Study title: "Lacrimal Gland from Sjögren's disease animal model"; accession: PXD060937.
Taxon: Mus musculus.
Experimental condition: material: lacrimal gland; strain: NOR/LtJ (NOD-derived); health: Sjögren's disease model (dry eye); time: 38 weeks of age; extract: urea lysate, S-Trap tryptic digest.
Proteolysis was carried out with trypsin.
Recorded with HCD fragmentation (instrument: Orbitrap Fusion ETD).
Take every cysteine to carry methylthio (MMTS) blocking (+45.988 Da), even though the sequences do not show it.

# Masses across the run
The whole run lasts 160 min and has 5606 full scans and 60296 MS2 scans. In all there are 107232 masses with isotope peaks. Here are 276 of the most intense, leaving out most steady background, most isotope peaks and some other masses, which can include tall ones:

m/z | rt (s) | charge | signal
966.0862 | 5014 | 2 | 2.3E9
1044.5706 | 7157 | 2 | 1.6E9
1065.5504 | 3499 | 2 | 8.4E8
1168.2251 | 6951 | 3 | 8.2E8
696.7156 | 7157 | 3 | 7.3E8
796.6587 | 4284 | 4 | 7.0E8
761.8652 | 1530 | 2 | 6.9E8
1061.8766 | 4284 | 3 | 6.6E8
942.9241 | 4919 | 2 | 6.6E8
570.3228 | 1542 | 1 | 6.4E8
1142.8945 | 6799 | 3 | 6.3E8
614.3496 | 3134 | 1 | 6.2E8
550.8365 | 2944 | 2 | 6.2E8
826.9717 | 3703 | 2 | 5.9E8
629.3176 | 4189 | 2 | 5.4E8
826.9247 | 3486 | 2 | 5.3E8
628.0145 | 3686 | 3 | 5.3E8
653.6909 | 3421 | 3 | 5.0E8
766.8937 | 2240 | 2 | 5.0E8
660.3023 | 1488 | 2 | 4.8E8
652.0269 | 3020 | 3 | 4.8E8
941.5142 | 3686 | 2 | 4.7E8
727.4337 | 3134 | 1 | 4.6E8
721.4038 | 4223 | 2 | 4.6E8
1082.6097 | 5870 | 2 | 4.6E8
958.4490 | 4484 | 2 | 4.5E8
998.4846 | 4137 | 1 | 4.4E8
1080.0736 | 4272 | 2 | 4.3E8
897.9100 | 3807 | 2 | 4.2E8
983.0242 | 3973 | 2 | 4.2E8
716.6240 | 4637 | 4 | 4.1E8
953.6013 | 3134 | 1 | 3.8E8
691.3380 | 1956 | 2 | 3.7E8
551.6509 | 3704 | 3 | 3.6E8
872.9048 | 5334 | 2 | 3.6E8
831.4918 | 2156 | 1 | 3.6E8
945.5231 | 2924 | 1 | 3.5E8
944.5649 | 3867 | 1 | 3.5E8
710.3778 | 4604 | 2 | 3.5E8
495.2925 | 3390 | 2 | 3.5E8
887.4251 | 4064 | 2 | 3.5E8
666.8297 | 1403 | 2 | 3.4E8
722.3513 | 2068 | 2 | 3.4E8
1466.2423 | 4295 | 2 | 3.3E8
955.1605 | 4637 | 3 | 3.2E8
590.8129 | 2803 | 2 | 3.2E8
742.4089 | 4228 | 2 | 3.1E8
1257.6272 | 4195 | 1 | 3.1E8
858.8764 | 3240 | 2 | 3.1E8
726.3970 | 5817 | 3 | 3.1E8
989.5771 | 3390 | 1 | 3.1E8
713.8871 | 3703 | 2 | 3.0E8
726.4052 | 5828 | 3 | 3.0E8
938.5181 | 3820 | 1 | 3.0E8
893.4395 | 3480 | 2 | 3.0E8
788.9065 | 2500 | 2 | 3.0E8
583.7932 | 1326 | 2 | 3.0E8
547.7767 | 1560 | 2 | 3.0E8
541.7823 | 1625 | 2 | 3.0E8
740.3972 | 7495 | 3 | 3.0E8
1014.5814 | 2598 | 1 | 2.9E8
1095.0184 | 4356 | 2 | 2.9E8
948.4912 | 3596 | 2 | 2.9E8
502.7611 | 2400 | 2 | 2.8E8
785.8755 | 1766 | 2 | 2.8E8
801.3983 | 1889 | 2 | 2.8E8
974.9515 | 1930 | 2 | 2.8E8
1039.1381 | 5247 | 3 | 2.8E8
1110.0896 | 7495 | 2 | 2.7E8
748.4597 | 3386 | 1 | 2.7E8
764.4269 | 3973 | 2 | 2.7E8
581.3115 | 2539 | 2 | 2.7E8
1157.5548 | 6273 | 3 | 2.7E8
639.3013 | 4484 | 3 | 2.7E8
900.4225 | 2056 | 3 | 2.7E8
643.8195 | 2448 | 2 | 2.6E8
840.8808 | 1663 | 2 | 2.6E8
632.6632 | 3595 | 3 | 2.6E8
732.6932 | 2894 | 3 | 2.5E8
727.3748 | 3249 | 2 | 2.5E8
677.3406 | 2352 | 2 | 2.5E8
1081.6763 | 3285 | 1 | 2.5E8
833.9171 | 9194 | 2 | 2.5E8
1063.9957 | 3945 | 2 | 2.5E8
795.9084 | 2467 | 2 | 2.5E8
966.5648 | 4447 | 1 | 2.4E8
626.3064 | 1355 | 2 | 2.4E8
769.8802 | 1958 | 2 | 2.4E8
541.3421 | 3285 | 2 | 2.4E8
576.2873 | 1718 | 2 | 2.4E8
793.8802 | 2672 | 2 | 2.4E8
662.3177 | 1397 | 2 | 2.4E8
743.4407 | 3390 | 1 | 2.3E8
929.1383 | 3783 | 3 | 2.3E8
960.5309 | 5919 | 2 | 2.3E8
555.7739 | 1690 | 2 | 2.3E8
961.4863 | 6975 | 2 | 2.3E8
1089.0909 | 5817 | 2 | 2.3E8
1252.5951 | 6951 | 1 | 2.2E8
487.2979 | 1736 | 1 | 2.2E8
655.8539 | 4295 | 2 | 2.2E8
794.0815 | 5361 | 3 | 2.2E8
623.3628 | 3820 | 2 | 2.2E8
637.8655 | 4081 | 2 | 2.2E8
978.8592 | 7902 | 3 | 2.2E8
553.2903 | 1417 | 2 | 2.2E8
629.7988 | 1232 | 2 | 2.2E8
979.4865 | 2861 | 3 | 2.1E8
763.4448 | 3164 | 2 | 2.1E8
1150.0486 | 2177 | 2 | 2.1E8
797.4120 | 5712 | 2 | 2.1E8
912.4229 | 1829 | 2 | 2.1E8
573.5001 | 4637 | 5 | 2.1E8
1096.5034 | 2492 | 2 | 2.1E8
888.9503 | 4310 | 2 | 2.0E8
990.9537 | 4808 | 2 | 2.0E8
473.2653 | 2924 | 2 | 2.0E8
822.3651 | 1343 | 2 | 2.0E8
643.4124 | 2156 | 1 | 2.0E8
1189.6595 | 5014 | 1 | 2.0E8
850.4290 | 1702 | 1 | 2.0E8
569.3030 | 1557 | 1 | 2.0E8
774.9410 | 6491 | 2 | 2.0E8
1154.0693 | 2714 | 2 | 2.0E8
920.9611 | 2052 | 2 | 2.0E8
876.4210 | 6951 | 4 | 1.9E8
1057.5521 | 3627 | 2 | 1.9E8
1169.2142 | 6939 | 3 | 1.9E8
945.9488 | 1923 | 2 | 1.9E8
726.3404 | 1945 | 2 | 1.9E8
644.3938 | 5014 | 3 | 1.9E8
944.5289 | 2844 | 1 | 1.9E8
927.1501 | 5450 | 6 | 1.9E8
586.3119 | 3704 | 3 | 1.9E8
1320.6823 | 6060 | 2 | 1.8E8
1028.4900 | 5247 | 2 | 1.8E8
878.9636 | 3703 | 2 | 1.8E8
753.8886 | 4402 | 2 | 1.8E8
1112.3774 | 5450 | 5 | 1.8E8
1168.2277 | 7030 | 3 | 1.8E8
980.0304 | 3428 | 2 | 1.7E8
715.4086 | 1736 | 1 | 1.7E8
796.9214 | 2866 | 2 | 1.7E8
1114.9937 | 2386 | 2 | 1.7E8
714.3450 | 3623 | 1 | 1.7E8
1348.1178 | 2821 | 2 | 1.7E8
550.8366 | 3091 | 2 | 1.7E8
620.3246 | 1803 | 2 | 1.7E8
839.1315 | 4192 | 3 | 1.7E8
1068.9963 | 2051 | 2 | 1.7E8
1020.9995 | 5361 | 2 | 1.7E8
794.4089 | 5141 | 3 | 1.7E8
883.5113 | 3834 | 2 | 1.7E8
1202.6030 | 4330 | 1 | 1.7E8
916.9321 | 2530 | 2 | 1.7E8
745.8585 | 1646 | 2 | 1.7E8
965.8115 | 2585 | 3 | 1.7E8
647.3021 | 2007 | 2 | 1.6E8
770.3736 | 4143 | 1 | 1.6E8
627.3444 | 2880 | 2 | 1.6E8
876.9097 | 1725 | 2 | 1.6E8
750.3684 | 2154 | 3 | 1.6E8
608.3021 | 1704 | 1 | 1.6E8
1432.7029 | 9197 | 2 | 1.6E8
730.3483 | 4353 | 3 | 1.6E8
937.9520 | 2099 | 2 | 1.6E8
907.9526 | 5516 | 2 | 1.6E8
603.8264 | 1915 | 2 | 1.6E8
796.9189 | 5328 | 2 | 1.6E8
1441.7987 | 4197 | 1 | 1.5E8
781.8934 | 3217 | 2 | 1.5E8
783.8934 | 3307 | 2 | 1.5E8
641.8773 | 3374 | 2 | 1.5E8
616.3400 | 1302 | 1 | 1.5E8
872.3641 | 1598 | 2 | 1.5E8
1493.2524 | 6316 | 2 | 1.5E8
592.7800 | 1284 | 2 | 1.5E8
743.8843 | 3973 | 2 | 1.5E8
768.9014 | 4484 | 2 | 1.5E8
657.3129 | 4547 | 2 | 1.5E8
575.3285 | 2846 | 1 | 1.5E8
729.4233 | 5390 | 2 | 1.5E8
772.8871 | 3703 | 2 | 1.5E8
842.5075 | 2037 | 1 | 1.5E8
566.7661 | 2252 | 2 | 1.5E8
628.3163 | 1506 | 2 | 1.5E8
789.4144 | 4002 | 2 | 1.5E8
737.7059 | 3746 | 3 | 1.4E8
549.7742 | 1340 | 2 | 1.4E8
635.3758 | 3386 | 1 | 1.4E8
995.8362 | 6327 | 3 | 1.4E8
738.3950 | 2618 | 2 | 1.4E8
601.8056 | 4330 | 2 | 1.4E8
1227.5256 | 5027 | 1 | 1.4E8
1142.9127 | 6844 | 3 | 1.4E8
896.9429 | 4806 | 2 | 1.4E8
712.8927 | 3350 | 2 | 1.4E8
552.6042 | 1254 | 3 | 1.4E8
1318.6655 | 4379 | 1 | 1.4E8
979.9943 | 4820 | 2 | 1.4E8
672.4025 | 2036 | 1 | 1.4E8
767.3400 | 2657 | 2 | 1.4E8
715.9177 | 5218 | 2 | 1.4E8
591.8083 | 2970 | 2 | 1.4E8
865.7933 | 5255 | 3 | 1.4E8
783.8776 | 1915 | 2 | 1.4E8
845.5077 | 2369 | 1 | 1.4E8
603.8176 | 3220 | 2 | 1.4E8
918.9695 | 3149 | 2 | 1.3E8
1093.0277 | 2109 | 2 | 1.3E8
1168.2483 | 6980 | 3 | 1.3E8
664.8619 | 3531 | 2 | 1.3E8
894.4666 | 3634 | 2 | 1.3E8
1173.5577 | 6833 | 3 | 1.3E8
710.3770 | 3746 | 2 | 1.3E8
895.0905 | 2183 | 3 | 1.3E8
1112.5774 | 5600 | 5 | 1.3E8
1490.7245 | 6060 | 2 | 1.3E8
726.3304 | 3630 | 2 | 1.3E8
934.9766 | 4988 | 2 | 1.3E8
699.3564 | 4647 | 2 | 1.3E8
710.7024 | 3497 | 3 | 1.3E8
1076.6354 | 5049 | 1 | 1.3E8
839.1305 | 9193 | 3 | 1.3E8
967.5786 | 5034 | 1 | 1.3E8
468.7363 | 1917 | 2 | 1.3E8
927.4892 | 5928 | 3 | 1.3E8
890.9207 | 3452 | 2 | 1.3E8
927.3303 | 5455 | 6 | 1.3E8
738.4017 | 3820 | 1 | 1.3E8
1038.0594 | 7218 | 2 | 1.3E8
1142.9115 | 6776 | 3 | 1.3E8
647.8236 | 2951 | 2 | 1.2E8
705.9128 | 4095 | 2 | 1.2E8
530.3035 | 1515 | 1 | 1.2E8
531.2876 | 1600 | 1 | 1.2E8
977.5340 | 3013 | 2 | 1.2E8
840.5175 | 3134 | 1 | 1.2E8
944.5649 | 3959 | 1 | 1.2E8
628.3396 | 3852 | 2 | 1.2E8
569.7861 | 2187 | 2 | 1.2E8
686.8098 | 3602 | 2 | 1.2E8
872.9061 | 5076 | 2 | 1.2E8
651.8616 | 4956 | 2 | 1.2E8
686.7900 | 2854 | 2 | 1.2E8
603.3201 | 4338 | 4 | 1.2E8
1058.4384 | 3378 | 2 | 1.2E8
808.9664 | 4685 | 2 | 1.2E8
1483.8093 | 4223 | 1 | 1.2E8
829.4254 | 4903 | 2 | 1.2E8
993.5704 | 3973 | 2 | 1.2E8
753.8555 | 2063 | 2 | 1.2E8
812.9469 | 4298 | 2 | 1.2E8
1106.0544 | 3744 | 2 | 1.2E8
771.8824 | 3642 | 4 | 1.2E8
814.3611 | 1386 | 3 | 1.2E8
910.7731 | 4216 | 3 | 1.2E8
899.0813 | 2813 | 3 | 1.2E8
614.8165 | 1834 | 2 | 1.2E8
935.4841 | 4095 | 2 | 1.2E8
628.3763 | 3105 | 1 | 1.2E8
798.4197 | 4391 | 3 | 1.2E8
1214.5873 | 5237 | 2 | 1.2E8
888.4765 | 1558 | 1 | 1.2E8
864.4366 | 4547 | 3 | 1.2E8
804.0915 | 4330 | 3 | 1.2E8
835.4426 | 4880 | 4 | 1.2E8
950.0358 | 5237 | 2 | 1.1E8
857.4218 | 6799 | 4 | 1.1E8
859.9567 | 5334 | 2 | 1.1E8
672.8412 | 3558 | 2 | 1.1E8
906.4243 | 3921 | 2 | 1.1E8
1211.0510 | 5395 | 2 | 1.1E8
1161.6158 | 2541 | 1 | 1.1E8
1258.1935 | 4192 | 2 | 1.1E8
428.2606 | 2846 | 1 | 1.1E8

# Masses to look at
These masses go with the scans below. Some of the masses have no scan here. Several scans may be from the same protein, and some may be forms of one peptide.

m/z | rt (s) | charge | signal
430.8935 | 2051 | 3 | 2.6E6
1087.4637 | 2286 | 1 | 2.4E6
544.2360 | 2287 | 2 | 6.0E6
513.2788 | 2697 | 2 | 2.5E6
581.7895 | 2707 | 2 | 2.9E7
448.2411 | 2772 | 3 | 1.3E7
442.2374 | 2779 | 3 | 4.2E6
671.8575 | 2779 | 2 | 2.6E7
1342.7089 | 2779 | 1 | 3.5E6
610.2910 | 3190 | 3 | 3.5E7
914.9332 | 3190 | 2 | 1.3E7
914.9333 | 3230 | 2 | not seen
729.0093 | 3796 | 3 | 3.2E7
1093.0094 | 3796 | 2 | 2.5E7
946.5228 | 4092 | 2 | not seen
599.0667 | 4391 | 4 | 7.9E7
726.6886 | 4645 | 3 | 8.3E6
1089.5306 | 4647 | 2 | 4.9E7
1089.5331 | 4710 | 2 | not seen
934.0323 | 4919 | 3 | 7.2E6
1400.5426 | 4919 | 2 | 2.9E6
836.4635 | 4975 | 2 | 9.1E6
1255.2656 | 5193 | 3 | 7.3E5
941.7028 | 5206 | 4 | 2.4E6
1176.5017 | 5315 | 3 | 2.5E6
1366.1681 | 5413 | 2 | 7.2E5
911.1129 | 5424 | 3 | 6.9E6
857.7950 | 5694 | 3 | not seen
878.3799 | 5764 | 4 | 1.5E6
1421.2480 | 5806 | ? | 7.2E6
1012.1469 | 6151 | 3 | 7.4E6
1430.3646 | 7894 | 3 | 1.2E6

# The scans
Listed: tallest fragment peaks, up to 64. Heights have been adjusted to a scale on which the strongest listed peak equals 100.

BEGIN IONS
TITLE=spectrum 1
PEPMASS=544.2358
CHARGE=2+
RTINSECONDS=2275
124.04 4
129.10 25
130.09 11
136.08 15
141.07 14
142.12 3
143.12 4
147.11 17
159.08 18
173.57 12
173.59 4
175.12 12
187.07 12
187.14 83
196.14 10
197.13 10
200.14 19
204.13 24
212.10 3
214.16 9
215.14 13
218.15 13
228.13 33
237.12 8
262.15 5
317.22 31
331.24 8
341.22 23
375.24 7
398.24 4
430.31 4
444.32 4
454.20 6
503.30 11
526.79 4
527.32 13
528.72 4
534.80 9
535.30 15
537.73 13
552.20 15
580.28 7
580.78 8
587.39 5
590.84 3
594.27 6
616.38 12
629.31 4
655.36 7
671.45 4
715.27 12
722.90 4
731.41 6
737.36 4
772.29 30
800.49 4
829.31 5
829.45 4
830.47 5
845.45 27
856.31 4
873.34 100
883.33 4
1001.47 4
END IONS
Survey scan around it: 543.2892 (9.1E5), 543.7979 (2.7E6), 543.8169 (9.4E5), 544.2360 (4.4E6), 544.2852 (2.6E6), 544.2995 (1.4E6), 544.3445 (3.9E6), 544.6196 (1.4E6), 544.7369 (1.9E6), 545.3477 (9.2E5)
Fragment annotation:
175.12  y1
552.20  y4
715.27  y5
772.29  y6
873.34  y7
215.14  b2
856.31  y7-NH3
197.13  b2-H2O
187.14  a2
136.08  imm. Y
Peptide call: TITGYCNNR
Match probability: 99%
Source protein: Lactoperoxidase (Lpo, Q5SW46)

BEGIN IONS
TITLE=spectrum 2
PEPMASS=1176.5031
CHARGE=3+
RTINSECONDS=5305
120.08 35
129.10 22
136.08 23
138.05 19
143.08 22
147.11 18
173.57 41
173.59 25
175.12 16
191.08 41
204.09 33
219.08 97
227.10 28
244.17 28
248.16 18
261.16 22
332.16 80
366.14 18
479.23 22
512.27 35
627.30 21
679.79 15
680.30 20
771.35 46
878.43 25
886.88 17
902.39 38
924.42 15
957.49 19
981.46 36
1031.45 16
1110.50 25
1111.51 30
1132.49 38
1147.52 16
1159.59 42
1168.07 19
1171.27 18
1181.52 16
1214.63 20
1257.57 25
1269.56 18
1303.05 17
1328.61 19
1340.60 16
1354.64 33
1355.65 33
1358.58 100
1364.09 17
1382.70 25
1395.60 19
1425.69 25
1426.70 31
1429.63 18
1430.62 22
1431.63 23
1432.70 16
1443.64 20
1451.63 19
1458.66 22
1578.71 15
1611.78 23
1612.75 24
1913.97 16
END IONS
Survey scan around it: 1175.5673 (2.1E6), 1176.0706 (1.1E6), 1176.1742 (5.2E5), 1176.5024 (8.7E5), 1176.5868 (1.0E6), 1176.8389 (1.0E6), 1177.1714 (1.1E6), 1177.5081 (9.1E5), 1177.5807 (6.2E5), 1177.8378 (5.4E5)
Fragment annotation:
147.11  y1
248.16  y2
512.27  y4
627.30  y5
771.35  y7
902.39  y8
1031.45  y9
1132.49  y10
1358.58  y12
679.79  y12++
1429.63  y13
219.08  b2
332.16  b3
479.23  b4
924.42  b7
129.10  y1-H2O
191.08  a2
120.08  imm. F
136.08  imm. Y
680.30  y12++ 13C
Peptide call: SMLFMQWGQIVDHDM[Oxidation]DFAPETEMGSDTYTK selected as M+1
Match probability: 85%
Not ruled out: anything else (15%)
Source protein: Lactoperoxidase (Lpo, Q5SW46)

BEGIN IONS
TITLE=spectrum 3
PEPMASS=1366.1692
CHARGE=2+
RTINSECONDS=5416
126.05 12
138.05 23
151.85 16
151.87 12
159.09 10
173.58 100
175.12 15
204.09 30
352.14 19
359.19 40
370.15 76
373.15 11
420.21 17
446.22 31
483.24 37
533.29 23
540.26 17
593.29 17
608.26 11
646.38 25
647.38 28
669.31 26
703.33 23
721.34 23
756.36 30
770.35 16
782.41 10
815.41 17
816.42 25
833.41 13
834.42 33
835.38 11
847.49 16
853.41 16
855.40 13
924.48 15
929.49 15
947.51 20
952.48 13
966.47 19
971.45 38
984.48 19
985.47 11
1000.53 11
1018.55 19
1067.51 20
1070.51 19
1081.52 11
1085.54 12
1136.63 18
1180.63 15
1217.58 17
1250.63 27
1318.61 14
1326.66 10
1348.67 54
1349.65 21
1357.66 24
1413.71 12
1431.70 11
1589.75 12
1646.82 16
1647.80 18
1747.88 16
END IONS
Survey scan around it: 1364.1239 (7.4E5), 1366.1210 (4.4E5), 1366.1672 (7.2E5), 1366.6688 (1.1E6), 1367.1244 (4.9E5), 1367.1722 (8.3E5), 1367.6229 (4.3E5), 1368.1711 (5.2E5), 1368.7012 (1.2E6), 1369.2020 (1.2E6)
Fragment annotation:
359.19  y3
446.22  y4
593.29  y5
756.36  y6
971.45  y8
1070.51  y9
1217.58  y10
1318.61  y11
1431.70  y12
1646.82  y15
370.15  b3
483.24  b4
540.26  b5
669.31  b6
770.35  b7
984.48  b9
1085.54  b10
1413.71  b14
352.14  b3-H2O
966.47  b9-H2O
1067.51  b10-H2O
1357.66  p-NH3++
Peptide call: MTHIGETTLTGSALTFVSQYFSPDK
Match probability: 99%
Source protein: Collagen alpha-6(VI) chain (Col6a6, Q8C6K9)

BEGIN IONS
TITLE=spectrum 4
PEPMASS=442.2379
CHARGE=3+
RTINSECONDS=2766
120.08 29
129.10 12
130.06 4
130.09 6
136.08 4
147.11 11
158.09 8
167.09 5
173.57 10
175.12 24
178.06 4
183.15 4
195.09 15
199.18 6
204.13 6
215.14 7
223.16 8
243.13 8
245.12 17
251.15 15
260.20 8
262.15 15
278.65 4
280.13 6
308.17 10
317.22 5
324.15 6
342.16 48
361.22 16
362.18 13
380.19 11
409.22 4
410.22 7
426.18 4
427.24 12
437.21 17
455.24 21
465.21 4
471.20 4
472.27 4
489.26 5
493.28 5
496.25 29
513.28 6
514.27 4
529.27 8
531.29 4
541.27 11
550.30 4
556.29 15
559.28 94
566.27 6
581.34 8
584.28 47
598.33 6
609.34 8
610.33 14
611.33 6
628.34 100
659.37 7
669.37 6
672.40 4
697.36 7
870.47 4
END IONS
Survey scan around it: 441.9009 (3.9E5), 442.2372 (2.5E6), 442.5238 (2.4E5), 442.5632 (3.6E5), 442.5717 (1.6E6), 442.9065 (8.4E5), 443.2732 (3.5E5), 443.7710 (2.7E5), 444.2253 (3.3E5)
Fragment annotation:
175.12  y1
262.15  y2
361.22  y3
531.29  y5
628.34  y6
870.47  y8
342.16  b3
455.24  b4
584.28  b5
697.36  b6
158.09  y1-NH3
245.12  y2-NH3
513.28  y5-H2O
514.27  y5-NH3
610.33  y6-H2O
324.15  b3-H2O
566.27  b5-H2O
427.24  a4
556.29  a5
669.37  a6
167.09  int GH-CO
195.09  int GH
215.14  int LE-CO
223.16  int HL-CO
243.13  int LE
251.15  int HL
308.17  int GHL
362.18  int HLE-H2O
380.19  int HLE
437.21  int GHLE
493.28  int HLEI
120.08  imm. F
Peptide call: FGHLEIPST[Dehydrated]VSR
Match probability: 50%
Not ruled out: FGHLEIPS[Dehydrated]TVSR (35%)
Too few site-determining ions to place the modification firmly.
Source protein: a variant or close relative of Lactoperoxidase (Lpo, Q5SW46)

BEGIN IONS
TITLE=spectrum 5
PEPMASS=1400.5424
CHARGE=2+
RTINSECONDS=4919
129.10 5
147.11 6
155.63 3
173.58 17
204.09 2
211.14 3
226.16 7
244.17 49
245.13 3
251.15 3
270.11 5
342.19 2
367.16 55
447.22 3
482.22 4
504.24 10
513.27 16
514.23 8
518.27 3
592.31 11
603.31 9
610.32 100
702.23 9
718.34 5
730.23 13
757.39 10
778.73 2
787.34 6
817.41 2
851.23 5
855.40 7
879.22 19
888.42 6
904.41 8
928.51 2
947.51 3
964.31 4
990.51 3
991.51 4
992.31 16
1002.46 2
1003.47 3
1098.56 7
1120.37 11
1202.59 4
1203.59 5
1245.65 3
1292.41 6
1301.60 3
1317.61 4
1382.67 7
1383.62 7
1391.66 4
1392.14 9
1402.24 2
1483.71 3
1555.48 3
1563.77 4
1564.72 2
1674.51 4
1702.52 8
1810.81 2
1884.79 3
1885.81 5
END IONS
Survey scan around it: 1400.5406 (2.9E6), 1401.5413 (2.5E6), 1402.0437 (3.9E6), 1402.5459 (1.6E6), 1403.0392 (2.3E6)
Fragment annotation:
147.11  y1
244.17  y2
513.27  y5
610.32  y6
757.39  y7
888.42  y8
1098.56  y10
730.23  b6
879.22  b7
992.31  b8
1120.37  b9
1292.41  b11
1702.52  b14
129.10  y1-H2O
226.16  y2-H2O
592.31  y6-H2O
702.23  a6
851.23  a7
964.31  a8
211.14  int PI
245.13  int FP
270.11  int PGD
342.19  int PIM
367.16  int PPGD
Peptide call: AQCDEHCIQGDNCFPIMFPPGDPK
Match probability: 99%
Source protein: Lactoperoxidase (Lpo, Q5SW46)

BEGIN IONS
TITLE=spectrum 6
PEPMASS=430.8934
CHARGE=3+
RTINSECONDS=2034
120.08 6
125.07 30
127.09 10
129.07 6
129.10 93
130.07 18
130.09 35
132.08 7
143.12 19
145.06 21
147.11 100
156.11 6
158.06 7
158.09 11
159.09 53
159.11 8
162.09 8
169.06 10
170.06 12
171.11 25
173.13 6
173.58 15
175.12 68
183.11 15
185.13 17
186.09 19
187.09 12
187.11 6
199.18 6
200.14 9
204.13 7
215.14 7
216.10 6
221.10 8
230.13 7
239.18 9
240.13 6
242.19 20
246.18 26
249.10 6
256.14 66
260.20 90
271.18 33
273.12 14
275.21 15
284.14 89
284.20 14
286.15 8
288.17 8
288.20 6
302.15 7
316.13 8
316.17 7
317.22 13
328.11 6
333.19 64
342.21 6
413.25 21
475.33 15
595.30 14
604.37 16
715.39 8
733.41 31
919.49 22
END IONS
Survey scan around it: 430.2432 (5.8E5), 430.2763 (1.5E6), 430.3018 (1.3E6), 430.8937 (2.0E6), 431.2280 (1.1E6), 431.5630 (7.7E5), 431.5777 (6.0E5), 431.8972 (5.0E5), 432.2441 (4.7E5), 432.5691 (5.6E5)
Fragment annotation:
147.11  y1
275.21  y2
475.33  y4
604.37  y5
733.41  y6
919.49  y7
145.06  b2
273.12  b3
129.10  y1-H2O
130.09  y1-NH3
715.39  y6-H2O
159.09  imm. W
Peptide call: SGQVWEESLKK
Match probability: 99%
Source protein: Lactoperoxidase (Lpo, Q5SW46)

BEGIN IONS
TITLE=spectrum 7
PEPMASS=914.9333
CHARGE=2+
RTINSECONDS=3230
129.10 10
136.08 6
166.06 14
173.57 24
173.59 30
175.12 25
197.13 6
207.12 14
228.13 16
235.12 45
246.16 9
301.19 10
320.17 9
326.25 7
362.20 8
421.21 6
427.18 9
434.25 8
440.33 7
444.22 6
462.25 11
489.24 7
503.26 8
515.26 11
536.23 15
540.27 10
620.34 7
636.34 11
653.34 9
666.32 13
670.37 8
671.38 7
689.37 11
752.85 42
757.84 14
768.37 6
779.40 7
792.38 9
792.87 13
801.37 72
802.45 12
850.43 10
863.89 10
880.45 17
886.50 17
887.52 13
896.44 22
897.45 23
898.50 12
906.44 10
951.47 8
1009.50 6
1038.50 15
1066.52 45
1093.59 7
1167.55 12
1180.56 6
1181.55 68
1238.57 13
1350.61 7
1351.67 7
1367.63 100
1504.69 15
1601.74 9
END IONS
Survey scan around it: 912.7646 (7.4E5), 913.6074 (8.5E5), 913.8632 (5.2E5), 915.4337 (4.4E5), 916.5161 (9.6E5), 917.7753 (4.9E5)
Fragment annotation:
175.12  y1
246.16  y2
503.26  y4
666.32  y5
779.40  y6
880.45  y7
1009.50  y8
1066.52  y9
1181.55  y10
1367.63  y11
1504.69  y12
752.85  y12++
1601.74  y13
801.37  y13++
228.13  b2
462.25  b4
434.25  a4
207.12  int PH-CO
235.12  int PH
536.23  int PHWD
136.08  imm. Y
Peptide call: LNPHWDGETLYQEAR
Match probability: 99%
Source protein: a variant or close relative of Lactoperoxidase (Lpo, Q5SW46)

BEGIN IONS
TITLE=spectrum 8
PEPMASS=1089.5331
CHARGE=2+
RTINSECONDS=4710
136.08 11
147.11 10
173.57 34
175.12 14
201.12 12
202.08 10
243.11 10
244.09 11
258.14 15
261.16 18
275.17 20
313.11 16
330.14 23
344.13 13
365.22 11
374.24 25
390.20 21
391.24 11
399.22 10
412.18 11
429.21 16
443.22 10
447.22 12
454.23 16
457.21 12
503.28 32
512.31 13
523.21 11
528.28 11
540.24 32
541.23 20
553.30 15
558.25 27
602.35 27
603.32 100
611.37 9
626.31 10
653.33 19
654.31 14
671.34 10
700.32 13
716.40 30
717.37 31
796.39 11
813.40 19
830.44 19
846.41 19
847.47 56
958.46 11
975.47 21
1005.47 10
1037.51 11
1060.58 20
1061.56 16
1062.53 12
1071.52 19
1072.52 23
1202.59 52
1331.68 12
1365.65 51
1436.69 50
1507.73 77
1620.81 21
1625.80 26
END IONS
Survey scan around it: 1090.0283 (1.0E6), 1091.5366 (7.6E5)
Fragment annotation:
147.11  y1
275.17  y2
390.20  y3
503.28  y4
602.35  y5
717.37  y6
846.41  y7
975.47  y8
1202.59  y10
1365.65  y11
1436.69  y12
1507.73  y13
1620.81  y14
558.25  b5
671.34  b6
813.40  b8
258.14  y2-NH3
412.18  b4-H2O
540.24  b5-H2O
541.23  b5-NH3
653.33  b6-H2O
654.31  b6-NH3
796.39  b8-NH3
958.46  b9-H2O
201.12  a2
202.08  int SN
243.11  int NQ
244.09  int NE
330.14  int SNQ
429.21  int VSNQ
443.22  int SNQI
136.08  imm. Y
Peptide call: EVSNQIAAYLNEEDVLDQK
Match probability: 99%
Source protein: Lactoperoxidase (Lpo, Q5SW46)

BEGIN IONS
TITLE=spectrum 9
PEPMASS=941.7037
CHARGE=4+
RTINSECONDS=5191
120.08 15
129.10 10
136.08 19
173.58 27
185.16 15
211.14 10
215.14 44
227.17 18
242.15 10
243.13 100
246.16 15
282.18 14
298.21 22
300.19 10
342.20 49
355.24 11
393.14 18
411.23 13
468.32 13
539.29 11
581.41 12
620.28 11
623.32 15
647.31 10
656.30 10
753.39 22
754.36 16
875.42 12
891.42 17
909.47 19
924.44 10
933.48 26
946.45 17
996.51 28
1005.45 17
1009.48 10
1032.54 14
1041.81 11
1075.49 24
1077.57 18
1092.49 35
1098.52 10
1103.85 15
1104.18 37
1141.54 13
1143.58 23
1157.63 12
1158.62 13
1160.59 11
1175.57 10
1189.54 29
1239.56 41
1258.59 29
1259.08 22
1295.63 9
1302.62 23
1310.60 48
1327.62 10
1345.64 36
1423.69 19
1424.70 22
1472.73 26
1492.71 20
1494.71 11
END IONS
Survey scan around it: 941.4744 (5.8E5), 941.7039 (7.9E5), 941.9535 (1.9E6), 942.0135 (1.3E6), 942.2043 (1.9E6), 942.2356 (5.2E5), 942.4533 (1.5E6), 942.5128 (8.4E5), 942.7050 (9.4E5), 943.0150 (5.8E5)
Fragment annotation:
246.16  y2
623.32  y5
754.36  y6
891.42  y7
1005.45  y8
1092.49  y9
1239.56  y10
620.28  y10++
1310.60  y11
1423.69  y12
1494.71  y13
1041.81  y28+++
1103.85  y30+++
1141.54  y31+++
243.13  b2
342.20  b3
215.14  a2
242.15  int LQ
282.18  int VIS-H2O
300.19  int VIS
120.08  imm. F
136.08  imm. Y
1104.18  y30+++ 13C
1424.70  y12 13C
Peptide call: LEVISVLQNDHPMGGNTYTAEALAFSNHMFTEAR
Match probability: 90%
Source protein: a variant or close relative of Collagen alpha-6(VI) chain (Col6a6, Q8C6K9)

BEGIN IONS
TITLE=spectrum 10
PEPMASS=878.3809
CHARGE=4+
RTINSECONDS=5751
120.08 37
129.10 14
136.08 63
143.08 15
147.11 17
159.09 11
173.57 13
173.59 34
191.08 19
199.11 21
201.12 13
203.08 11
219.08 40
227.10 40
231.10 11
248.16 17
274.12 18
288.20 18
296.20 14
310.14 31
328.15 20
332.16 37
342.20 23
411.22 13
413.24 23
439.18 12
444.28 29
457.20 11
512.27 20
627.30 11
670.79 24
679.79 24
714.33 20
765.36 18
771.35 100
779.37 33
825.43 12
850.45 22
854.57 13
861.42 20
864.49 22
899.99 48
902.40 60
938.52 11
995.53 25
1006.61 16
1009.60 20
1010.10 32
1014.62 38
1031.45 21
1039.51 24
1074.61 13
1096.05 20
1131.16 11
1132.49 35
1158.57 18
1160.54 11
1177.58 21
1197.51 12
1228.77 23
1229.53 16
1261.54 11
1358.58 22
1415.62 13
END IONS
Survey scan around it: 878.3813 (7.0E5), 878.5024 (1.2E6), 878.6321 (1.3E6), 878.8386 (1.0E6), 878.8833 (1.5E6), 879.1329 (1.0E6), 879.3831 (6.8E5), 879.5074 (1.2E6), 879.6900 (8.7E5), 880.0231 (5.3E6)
Fragment annotation:
147.11  y1
248.16  y2
411.22  y3
512.27  y4
627.30  y5
714.33  y6
771.35  y7
902.40  y8
1031.45  y9
1132.49  y10
1261.54  y11
1358.58  y12
679.79  y12++
219.08  b2
332.16  b3
129.10  y1-H2O
670.79  y12-H2O++
191.08  a2
199.11  int PE-CO
227.10  int PE
231.10  int ET
310.14  int PET-H2O
328.15  int PET
457.20  int PETE
120.08  imm. F
136.08  imm. Y
159.09  imm. W
Peptide call: SMLFMQWGQIVDHDMDFAPETEMGSDTYTK
Match probability: 90%
Source protein: Lactoperoxidase (Lpo, Q5SW46)

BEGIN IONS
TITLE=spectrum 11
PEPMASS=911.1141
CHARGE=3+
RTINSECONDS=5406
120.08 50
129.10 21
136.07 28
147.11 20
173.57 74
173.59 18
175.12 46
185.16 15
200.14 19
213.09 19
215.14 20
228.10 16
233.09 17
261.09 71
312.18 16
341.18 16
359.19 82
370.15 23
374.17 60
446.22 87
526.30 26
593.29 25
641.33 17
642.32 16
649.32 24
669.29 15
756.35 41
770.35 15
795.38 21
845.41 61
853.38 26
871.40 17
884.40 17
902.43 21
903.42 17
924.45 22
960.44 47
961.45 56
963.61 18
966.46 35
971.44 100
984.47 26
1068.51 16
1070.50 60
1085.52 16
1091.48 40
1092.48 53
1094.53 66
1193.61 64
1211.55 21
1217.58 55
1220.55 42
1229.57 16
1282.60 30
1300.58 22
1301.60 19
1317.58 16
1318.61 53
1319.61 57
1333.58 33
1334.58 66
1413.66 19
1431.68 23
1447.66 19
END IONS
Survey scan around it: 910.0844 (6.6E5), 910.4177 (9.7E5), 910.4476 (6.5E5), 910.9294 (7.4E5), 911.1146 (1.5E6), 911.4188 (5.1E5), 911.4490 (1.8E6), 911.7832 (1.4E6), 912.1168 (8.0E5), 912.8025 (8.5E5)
Same neutral mass as scan 3, in a different charge state and at about the same time. Shared peaks include scan 3's y4, y5, y6, y8, y9, y10, y11 and y12.
Fragment annotation:
147.11  y1
359.19  y3
446.22  y4
593.29  y5
756.35  y6
884.40  y7
971.44  y8
1070.50  y9
1217.58  y10
1318.61  y11
1431.68  y12
795.38  y14++
233.09  b2
370.15  b3
669.29  b6
770.35  b7
871.40  b8
984.47  b9
1085.52  b10
1229.57  b12
924.45  b18++
129.10  y1-H2O
341.18  y3-H2O
1301.60  y11-NH3
853.38  b8-H2O
966.46  b9-H2O
1211.55  b12-H2O
1282.60  b13-H2O
213.09  int PD
215.14  int TL
120.08  imm. F
136.07  imm. Y
1319.61  y11 13C
Peptide call: MTHIGETTLTGSALTFVSQYFSPDK
Match probability: 99%
Source protein: Collagen alpha-6(VI) chain (Col6a6, Q8C6K9)

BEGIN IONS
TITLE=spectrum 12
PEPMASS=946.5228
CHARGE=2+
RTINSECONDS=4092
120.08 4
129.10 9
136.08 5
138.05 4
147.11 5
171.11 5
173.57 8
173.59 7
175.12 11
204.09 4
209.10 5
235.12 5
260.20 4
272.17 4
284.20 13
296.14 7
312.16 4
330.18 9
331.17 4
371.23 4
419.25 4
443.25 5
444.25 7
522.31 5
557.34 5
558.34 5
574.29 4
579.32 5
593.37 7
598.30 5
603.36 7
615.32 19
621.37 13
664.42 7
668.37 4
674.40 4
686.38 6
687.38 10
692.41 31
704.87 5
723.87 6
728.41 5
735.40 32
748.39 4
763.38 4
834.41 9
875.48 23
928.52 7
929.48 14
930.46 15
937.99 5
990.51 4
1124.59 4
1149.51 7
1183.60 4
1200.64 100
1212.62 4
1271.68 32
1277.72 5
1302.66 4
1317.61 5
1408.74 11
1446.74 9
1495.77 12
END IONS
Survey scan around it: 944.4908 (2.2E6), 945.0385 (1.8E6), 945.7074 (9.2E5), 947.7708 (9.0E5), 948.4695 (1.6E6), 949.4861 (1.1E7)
Fragment annotation:
175.12  y1
615.32  y5
728.41  y6
875.48  y7
990.51  y8
1200.64  y10
1271.68  y11
1408.74  y12
704.87  y12++
1495.77  y13
748.39  y13++
171.11  b2
284.20  b3
621.37  b6
692.41  b7
1277.72  b12
598.30  y5-NH3
1183.60  y10-NH3
603.36  b6-H2O
674.40  b7-H2O
664.42  a7
209.10  int HA
296.14  int SHA
120.08  imm. F
Peptide call: VALLSHAPLDFLPNTQR
Match probability: 99%
Source protein: Collagen alpha-6(VI) chain (Col6a6, Q8C6K9)

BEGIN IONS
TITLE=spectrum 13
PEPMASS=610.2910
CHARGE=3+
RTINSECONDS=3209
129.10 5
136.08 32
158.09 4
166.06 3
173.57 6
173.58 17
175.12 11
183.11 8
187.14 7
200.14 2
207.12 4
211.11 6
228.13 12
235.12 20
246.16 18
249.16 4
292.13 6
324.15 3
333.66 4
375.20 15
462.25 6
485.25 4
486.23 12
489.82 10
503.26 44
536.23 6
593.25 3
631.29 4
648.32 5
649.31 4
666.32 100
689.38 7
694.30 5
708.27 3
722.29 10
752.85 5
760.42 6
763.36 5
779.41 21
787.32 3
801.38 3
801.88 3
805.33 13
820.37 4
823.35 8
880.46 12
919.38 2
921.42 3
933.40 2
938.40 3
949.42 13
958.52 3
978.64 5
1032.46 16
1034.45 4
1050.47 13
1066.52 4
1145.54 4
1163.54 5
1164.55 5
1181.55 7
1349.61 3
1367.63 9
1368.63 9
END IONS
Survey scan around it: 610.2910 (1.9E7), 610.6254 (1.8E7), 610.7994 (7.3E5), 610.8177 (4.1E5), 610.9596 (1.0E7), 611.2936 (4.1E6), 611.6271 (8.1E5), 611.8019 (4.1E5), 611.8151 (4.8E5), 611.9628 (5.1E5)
Same neutral mass as scan 7, at another charge and at about the same time. Recurring here: scan 7's y5, y6, y7, y9, y10, y11, y12++ and y13++.
Fragment annotation:
175.12  y1
246.16  y2
375.20  y3
503.26  y4
666.32  y5
333.66  y5++
779.41  y6
880.46  y7
1066.52  y9
1181.55  y10
1367.63  y11
752.85  y12++
801.38  y13++
228.13  b2
462.25  b4
648.32  b5
763.36  b6
820.37  b7
949.42  b8
1050.47  b9
1163.54  b10
158.09  y1-NH3
485.25  y4-H2O
486.23  y4-NH3
1349.61  y11-H2O
211.11  b2-NH3
1032.46  b9-H2O
1145.54  b10-H2O
200.14  a2
921.42  a8
207.12  int PH-CO
235.12  int PH
292.13  int YQ
324.15  int HW
536.23  int PHWD
722.29  int PHWDGE
136.08  imm. Y
801.88  y13++ 13C
1164.55  b10 13C
1368.63  y11 13C
Peptide call: LNPHWDGETLYQEAR
Match probability: 99%
Source protein: a variant or close relative of Lactoperoxidase (Lpo, Q5SW46)

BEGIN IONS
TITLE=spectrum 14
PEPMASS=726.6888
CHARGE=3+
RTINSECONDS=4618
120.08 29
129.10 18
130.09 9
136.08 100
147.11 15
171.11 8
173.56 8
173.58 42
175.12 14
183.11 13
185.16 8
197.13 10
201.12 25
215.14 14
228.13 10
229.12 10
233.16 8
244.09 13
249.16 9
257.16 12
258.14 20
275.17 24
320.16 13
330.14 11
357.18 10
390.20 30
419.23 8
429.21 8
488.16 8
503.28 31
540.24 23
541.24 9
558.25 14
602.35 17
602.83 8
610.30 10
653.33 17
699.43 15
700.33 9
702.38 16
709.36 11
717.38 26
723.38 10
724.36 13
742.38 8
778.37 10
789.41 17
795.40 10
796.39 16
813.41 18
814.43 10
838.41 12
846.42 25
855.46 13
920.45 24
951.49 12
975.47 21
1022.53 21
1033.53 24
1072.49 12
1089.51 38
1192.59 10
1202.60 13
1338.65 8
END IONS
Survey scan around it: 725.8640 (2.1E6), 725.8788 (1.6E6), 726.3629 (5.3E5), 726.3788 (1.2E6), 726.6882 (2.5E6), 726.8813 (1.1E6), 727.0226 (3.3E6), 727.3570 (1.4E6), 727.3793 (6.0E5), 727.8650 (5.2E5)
The same neutral mass as scan 8, in a different charge state, but 2 min earlier. Shared peaks include scan 8's y2, y3, y4, y5, y6, y7, y8 and y10.
Fragment annotation:
147.11  y1
275.17  y2
390.20  y3
503.28  y4
602.35  y5
717.38  y6
846.42  y7
975.47  y8
1089.51  y9
1202.60  y10
229.12  b2
558.25  b5
742.38  b7
813.41  b8
129.10  y1-H2O
130.09  y1-NH3
257.16  y2-H2O
258.14  y2-NH3
1072.49  y9-NH3
540.24  b5-H2O
653.33  b6-H2O
724.36  b7-H2O
795.40  b8-H2O
796.39  b8-NH3
201.12  a2
228.13  int LN
244.09  int NE
330.14  int SNQ
357.18  int LNE
419.23  int IAAY
429.21  int VSNQ
488.16  int NEED
136.08  imm. Y
Peptide call: EVSNQIAAYLNEEDVLDQK
Match probability: 99%
Source protein: Lactoperoxidase (Lpo, Q5SW46)

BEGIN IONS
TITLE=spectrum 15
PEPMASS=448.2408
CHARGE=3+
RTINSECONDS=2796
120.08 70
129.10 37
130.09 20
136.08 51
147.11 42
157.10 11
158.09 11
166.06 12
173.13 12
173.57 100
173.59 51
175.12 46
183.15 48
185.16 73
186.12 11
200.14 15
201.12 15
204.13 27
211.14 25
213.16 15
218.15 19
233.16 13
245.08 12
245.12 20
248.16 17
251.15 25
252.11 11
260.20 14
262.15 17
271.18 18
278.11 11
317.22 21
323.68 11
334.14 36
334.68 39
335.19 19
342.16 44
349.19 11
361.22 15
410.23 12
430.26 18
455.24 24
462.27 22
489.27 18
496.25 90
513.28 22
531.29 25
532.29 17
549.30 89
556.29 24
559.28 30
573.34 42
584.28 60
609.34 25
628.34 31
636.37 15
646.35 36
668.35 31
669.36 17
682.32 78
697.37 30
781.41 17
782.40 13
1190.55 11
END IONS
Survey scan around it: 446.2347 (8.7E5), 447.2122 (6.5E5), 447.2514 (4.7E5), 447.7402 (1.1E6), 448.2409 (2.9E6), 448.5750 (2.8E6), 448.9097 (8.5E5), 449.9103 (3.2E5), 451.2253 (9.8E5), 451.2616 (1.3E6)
Fragment annotation:
175.12  y1
262.15  y2
361.22  y3
462.27  y4
549.30  y5
646.35  y6
323.68  y6++
342.16  b3
455.24  b4
584.28  b5
697.37  b6
349.19  b6++
158.09  y1-NH3
245.12  y2-NH3
531.29  y5-H2O
628.34  y6-H2O
532.29  b10-H2O++
556.29  a5
120.08  imm. F
Peptide call: FGHLEIPSTVSR
Match probability: 99%
Source protein: a variant or close relative of Lactoperoxidase (Lpo, Q5SW46)

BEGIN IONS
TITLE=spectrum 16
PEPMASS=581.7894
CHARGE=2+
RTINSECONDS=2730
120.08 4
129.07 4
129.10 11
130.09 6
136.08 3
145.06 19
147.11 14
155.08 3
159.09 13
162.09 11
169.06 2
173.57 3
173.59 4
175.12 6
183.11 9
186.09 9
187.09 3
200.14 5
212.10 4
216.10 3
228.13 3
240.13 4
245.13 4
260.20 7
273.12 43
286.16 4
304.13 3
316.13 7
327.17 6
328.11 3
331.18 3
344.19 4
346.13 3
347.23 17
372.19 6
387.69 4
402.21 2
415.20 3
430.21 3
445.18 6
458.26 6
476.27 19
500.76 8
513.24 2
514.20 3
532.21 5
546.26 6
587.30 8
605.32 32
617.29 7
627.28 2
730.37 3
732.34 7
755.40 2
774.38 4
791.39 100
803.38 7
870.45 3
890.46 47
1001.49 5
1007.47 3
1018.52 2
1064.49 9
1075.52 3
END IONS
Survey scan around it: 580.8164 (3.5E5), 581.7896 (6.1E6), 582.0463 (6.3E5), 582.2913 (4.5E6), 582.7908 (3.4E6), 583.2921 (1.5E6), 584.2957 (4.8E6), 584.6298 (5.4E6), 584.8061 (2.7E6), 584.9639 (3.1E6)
Relative to scan 6, this peptide measures about 128.09 Da lighter. The peaks in common include scan 6's b2, b3 and y1. Moved by the same mass: scan 6's y4 to 347.23 (y3 here), y5 to 476.27 (y4 here), y6 to 605.32 (y5 here), y7 to 791.39 (y6 here).
Fragment annotation:
147.11  y1
260.20  y2
347.23  y3
476.27  y4
605.32  y5
791.39  y6
890.46  y7
1018.52  y8
145.06  b2
273.12  b3
372.19  b4
129.10  y1-H2O
130.09  y1-NH3
458.26  y4-H2O
587.30  y5-H2O
387.69  y6-NH3++
1001.49  y8-NH3
500.76  y8-H2O++
245.13  a3
344.19  a4
186.09  int GQ
200.14  int QV-CO
228.13  int QV
286.16  int VW
316.13  int WE
328.11  int EES-H2O
346.13  int EES
415.20  int VWE
445.18  int WEE
532.21  int WEES
159.09  imm. W
Peptide call: SGQVWEESLK
Match probability: 99%
Source protein: Lactoperoxidase (Lpo, Q5SW46)

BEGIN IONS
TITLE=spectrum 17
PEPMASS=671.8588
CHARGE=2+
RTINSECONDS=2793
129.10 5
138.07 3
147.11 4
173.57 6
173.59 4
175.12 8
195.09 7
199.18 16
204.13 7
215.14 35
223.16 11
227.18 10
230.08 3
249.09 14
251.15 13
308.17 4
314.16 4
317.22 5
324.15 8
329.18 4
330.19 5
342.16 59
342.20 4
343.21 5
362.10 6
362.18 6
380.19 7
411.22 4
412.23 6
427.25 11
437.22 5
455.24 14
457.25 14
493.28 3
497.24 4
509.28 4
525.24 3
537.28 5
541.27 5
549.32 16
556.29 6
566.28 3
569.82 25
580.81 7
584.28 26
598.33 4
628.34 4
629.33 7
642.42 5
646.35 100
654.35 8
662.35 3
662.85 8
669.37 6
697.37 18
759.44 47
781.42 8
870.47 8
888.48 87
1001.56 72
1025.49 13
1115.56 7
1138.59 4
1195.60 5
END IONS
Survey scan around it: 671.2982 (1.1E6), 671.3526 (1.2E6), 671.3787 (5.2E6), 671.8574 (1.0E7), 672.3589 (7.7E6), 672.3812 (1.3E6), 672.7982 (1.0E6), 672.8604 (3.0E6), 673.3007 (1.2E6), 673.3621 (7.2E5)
The same neutral mass as scan 15, in a different charge state and at about the same time. The peaks in common include that scan's b3, b4, b5, b6, y1 and y6.
Fragment annotation:
175.12  y1
646.35  y6
759.44  y7
888.48  y8
1001.56  y9
569.82  y10++
598.33  y11++
342.16  b3
455.24  b4
584.28  b5
697.37  b6
343.21  y3-H2O
628.34  y6-H2O
629.33  y6-NH3
870.47  y8-H2O
324.15  b3-H2O
566.28  b5-H2O
314.16  a3
427.25  a4
556.29  a5
669.37  a6
662.85  p-H2O++
195.09  int GH
223.16  int HL-CO
251.15  int HL
308.17  int GHL
362.18  int HLE-H2O
380.19  int HLE
437.22  int GHLE
493.28  int HLEI
Peptide call: FGHLEIPSTVSR
Match probability: 99%
Source protein: a variant or close relative of Lactoperoxidase (Lpo, Q5SW46)

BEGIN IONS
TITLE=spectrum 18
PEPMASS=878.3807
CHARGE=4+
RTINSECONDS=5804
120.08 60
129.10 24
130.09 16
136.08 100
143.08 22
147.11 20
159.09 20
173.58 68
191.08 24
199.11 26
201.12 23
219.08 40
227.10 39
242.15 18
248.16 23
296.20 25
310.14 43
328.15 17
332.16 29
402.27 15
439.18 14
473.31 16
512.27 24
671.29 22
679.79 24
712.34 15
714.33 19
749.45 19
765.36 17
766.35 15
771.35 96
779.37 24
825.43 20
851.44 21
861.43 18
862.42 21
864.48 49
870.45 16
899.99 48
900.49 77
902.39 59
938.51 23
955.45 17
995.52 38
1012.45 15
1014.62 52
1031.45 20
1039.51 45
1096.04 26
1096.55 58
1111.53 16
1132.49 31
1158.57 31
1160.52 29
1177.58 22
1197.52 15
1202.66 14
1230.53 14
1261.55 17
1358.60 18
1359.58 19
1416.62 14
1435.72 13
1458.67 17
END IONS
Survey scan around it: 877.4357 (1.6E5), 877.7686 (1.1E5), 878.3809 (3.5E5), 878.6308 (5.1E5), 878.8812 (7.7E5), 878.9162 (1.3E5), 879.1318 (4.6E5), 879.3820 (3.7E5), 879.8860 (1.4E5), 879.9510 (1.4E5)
The same precursor as scan 10. Recurring here: that scan's y4, y6, y7, y8, y9, y10, y12 and y12++.
Fragment annotation:
147.11  y1
248.16  y2
512.27  y4
714.33  y6
771.35  y7
902.39  y8
1031.45  y9
1132.49  y10
1358.60  y12
679.79  y12++
219.08  b2
332.16  b3
129.10  y1-H2O
130.09  y1-NH3
671.29  y12-NH3++
191.08  a2
310.14  int PET-H2O
328.15  int PET
120.08  imm. F
136.08  imm. Y
159.09  imm. W
Peptide call: SMLFMQWGQIVDHDMDFAPETEMGSDTYTK
Match probability: 90%
Source protein: Lactoperoxidase (Lpo, Q5SW46)

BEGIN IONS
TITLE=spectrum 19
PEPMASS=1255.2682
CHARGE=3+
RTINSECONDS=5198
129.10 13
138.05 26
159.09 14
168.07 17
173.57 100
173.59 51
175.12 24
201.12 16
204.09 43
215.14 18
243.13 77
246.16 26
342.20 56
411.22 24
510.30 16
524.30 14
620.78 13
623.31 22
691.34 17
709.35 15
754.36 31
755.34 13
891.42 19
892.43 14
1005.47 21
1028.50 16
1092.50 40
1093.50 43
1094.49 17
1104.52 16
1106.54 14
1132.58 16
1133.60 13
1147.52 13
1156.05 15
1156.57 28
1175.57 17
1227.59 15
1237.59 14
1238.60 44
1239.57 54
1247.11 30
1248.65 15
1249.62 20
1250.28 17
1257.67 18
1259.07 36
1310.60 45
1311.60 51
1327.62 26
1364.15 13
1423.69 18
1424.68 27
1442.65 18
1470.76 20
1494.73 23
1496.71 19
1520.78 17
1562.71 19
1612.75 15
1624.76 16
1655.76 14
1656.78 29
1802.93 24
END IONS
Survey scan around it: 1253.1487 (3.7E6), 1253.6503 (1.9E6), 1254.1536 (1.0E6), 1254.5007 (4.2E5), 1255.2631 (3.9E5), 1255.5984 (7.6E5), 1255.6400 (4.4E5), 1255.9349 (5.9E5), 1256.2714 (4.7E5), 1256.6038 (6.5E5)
The same neutral mass as scan 9, at another charge and at about the same time. Recurring here: scan 9's y6, y7, y8, y9, y10, y11, y12 and y13.
Fragment annotation:
175.12  y1
246.16  y2
623.31  y5
754.36  y6
891.42  y7
1005.47  y8
1092.50  y9
1239.57  y10
1310.60  y11
1423.69  y12
1494.73  y13
243.13  b2
342.20  b3
1248.65  b11
1227.59  b23++
524.30  b5-H2O
1327.62  b25-H2O++
1496.71  b28-H2O++
1562.71  b29-NH3++
215.14  a2
1093.50  y9 13C
1311.60  y11 13C
1424.68  y12 13C
Peptide call: LEVISVLQNDHPMGGNTYTAEALAFSNHMFTEAR
Match probability: 90%
Source protein: a variant or close relative of Collagen alpha-6(VI) chain (Col6a6, Q8C6K9)

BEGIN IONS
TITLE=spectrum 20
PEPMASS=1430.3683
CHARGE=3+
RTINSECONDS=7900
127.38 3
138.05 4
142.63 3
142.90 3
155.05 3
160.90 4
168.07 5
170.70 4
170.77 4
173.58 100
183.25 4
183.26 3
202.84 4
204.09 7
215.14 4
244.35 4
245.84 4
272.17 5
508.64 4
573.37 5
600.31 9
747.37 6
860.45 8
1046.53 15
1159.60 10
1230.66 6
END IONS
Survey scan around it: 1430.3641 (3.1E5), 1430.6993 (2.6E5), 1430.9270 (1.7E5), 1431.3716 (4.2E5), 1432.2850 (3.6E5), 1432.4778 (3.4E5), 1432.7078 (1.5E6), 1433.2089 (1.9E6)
Fragment annotation:
272.17  y2
600.31  y5
747.37  y6
860.45  y7
1046.53  y9
1159.60  y10
1230.66  y11
Peptide call: GLSQAFELDQQAFSVGLNQAIAFTGDAYDAIGELFAEQPR selected as M+1
Match probability: 55%
Not ruled out: anything else (45%)
Source protein: Sorting nexin-18 (Snx18, Q91ZR2), if the peptide is right

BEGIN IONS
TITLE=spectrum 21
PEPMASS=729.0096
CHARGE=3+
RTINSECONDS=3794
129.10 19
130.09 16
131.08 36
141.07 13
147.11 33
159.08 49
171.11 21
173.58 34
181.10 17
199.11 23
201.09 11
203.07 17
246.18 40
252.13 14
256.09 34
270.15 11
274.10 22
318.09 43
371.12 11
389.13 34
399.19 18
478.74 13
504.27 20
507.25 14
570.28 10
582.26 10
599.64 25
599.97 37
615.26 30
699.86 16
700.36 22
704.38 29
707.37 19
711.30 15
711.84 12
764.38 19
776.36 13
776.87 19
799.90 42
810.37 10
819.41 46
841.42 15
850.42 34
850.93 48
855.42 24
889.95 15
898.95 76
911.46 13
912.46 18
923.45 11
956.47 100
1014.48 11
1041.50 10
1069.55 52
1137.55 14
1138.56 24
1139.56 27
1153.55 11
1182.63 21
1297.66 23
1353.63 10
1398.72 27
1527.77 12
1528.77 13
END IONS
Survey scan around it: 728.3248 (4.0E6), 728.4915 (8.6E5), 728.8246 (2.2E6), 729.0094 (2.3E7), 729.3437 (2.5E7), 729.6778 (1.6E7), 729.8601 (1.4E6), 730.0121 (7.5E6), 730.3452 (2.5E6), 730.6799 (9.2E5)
Fragment annotation:
147.11  y1
246.18  y2
504.27  y4
704.38  y6
819.41  y7
956.47  y8
478.74  y8++
1069.55  y9
1182.63  y10
1297.66  y11
1398.72  y12
699.86  y12++
764.38  y13++
799.90  y14++
850.42  y15++
898.95  y16++
159.08  b2
274.10  b3
389.13  b4
129.10  y1-H2O
130.09  y1-NH3
841.42  y15-H2O++
889.95  y16-H2O++
141.07  b2-H2O
256.09  b3-H2O
371.12  b4-H2O
131.08  a2
171.11  int PT-CO
181.10  int PT-H2O
199.11  int PT
201.09  int AE
203.07  int SD
252.13  int PTA-H2O
270.15  int PTA
318.09  int SDD
399.19  int PTAE
615.26  int PTAETD
700.36  y12++ 13C
850.93  y15++ 13C
Peptide call: ASDDPTAETDIIHDTVEEVK
Match probability: 99%
Source protein: Lactoperoxidase (Lpo, Q5SW46)

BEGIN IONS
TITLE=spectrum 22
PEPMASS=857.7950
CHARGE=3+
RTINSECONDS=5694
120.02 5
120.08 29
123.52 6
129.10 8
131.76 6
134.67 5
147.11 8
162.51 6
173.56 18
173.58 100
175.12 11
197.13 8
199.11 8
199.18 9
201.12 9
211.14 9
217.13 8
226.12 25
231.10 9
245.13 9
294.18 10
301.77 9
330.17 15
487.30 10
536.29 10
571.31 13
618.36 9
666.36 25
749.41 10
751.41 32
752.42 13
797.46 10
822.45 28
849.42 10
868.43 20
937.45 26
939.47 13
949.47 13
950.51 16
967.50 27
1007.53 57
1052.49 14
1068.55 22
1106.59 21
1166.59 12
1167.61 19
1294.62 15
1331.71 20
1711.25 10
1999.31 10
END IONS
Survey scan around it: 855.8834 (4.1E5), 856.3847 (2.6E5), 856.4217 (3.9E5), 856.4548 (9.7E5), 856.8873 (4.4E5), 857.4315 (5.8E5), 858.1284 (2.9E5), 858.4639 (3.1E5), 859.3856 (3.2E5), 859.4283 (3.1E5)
Fragment annotation:
175.12  y1
487.30  y5
751.41  y7
822.45  y8
950.51  y9
1007.53  y10
1106.59  y11
1331.71  y13
666.36  y13++
231.10  b2
330.17  b3
571.31  b5
Peptide call: TEVLQLIQDLSPQVGQAYTGAALR
Match probability: 99%
Source protein: a variant or close relative of Collagen alpha-6(VI) chain (Col6a6, Q8C6K9)

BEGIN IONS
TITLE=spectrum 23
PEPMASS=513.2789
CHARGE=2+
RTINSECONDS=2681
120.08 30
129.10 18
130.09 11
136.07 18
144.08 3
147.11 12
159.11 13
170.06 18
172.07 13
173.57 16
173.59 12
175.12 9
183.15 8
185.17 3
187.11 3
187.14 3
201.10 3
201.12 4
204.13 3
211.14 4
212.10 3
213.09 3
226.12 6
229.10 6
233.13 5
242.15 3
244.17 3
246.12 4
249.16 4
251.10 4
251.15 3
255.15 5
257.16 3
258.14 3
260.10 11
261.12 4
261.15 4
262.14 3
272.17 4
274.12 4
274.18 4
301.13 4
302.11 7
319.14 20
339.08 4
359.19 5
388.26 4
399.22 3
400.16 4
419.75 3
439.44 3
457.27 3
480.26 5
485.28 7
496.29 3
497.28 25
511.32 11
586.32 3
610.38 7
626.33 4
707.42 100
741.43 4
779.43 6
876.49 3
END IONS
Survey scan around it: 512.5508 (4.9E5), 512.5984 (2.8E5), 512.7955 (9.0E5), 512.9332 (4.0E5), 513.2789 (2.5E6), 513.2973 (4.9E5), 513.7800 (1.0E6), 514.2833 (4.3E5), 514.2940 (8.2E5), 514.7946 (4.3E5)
Fragment annotation:
175.12  y1
272.17  y2
497.28  y4
707.42  y6
172.07  b2
319.14  b3
626.33  b6
255.15  y2-NH3
480.26  y4-NH3
301.13  b3-H2O
302.11  b3-NH3
144.08  a2
183.15  int PL-CO
211.14  int PL
226.12  int PQ
120.08  imm. F
Peptide call: NGFPLPQPR
Match probability: 99%
Source protein: Lactoperoxidase (Lpo, Q5SW46)

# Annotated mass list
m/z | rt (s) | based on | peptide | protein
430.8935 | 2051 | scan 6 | SGQVWEESLKK | Lpo
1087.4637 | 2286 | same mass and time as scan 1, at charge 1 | TITGYCNNR | Lpo
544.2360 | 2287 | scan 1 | TITGYCNNR | Lpo
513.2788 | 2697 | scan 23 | NGFPLPQPR | Lpo
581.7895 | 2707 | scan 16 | SGQVWEESLK | Lpo
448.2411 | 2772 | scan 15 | FGHLEIPSTVSR | a variant or close relative of Lpo
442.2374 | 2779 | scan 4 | FGHLEIPST[Dehydrated]VSR (site uncertain) | a variant or close relative of Lpo
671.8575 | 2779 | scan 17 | FGHLEIPSTVSR | a variant or close relative of Lpo
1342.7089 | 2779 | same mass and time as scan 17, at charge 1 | FGHLEIPSTVSR | a variant or close relative of Lpo
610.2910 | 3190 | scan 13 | LNPHWDGETLYQEAR | a variant or close relative of Lpo
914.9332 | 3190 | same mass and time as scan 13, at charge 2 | LNPHWDGETLYQEAR | a variant or close relative of Lpo
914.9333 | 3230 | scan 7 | LNPHWDGETLYQEAR | a variant or close relative of Lpo
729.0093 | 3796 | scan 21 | ASDDPTAETDIIHDTVEEVK | Lpo
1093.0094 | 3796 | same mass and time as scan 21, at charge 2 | ASDDPTAETDIIHDTVEEVK | Lpo
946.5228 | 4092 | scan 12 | VALLSHAPLDFLPNTQR | Col6a6
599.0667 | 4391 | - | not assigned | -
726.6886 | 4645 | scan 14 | EVSNQIAAYLNEEDVLDQK | Lpo
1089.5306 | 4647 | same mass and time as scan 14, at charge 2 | EVSNQIAAYLNEEDVLDQK | Lpo
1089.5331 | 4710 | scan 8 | EVSNQIAAYLNEEDVLDQK | Lpo
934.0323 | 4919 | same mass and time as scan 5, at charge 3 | AQCDEHCIQGDNCFPIMFPPGDPK | Lpo
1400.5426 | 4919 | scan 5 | AQCDEHCIQGDNCFPIMFPPGDPK | Lpo
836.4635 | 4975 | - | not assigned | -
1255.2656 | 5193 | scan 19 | LEVISVLQNDHPMGGNTYTAEALAFSNHMFTEAR | a variant or close relative of Col6a6
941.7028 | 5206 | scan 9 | LEVISVLQNDHPMGGNTYTAEALAFSNHMFTEAR | a variant or close relative of Col6a6
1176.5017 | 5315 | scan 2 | SMLFMQWGQIVDHDM[Oxidation]DFAPETEMGSDTYTK selected as M+1 | Lpo
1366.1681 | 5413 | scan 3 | MTHIGETTLTGSALTFVSQYFSPDK | Col6a6
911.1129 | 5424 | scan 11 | MTHIGETTLTGSALTFVSQYFSPDK | Col6a6
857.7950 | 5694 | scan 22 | TEVLQLIQDLSPQVGQAYTGAALR | a variant or close relative of Col6a6
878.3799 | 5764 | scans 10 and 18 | SMLFMQWGQIVDHDMDFAPETEMGSDTYTK | Lpo
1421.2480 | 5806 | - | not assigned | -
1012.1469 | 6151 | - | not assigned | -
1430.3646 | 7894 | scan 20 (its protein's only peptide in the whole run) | GLSQAFELDQQAFSVGLNQAIAFTGDAYDAIGELFAEQPR selected as M+1 (uncertain) | Snx18, if the peptide is right (rests on one peptide)

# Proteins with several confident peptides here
- Scans 1, 2, 4, 5, 6, 7, 8, 10, 13, 14, 15, 16, 17, 18, 21 and 23: 10 peptides of Lactoperoxidase (Lpo, Q5SW46) or of its close relatives.
- Scans 3, 9, 11, 12, 19 and 22: 4 peptides of Collagen alpha-6(VI) chain (Col6a6, Q8C6K9) or of its close relatives.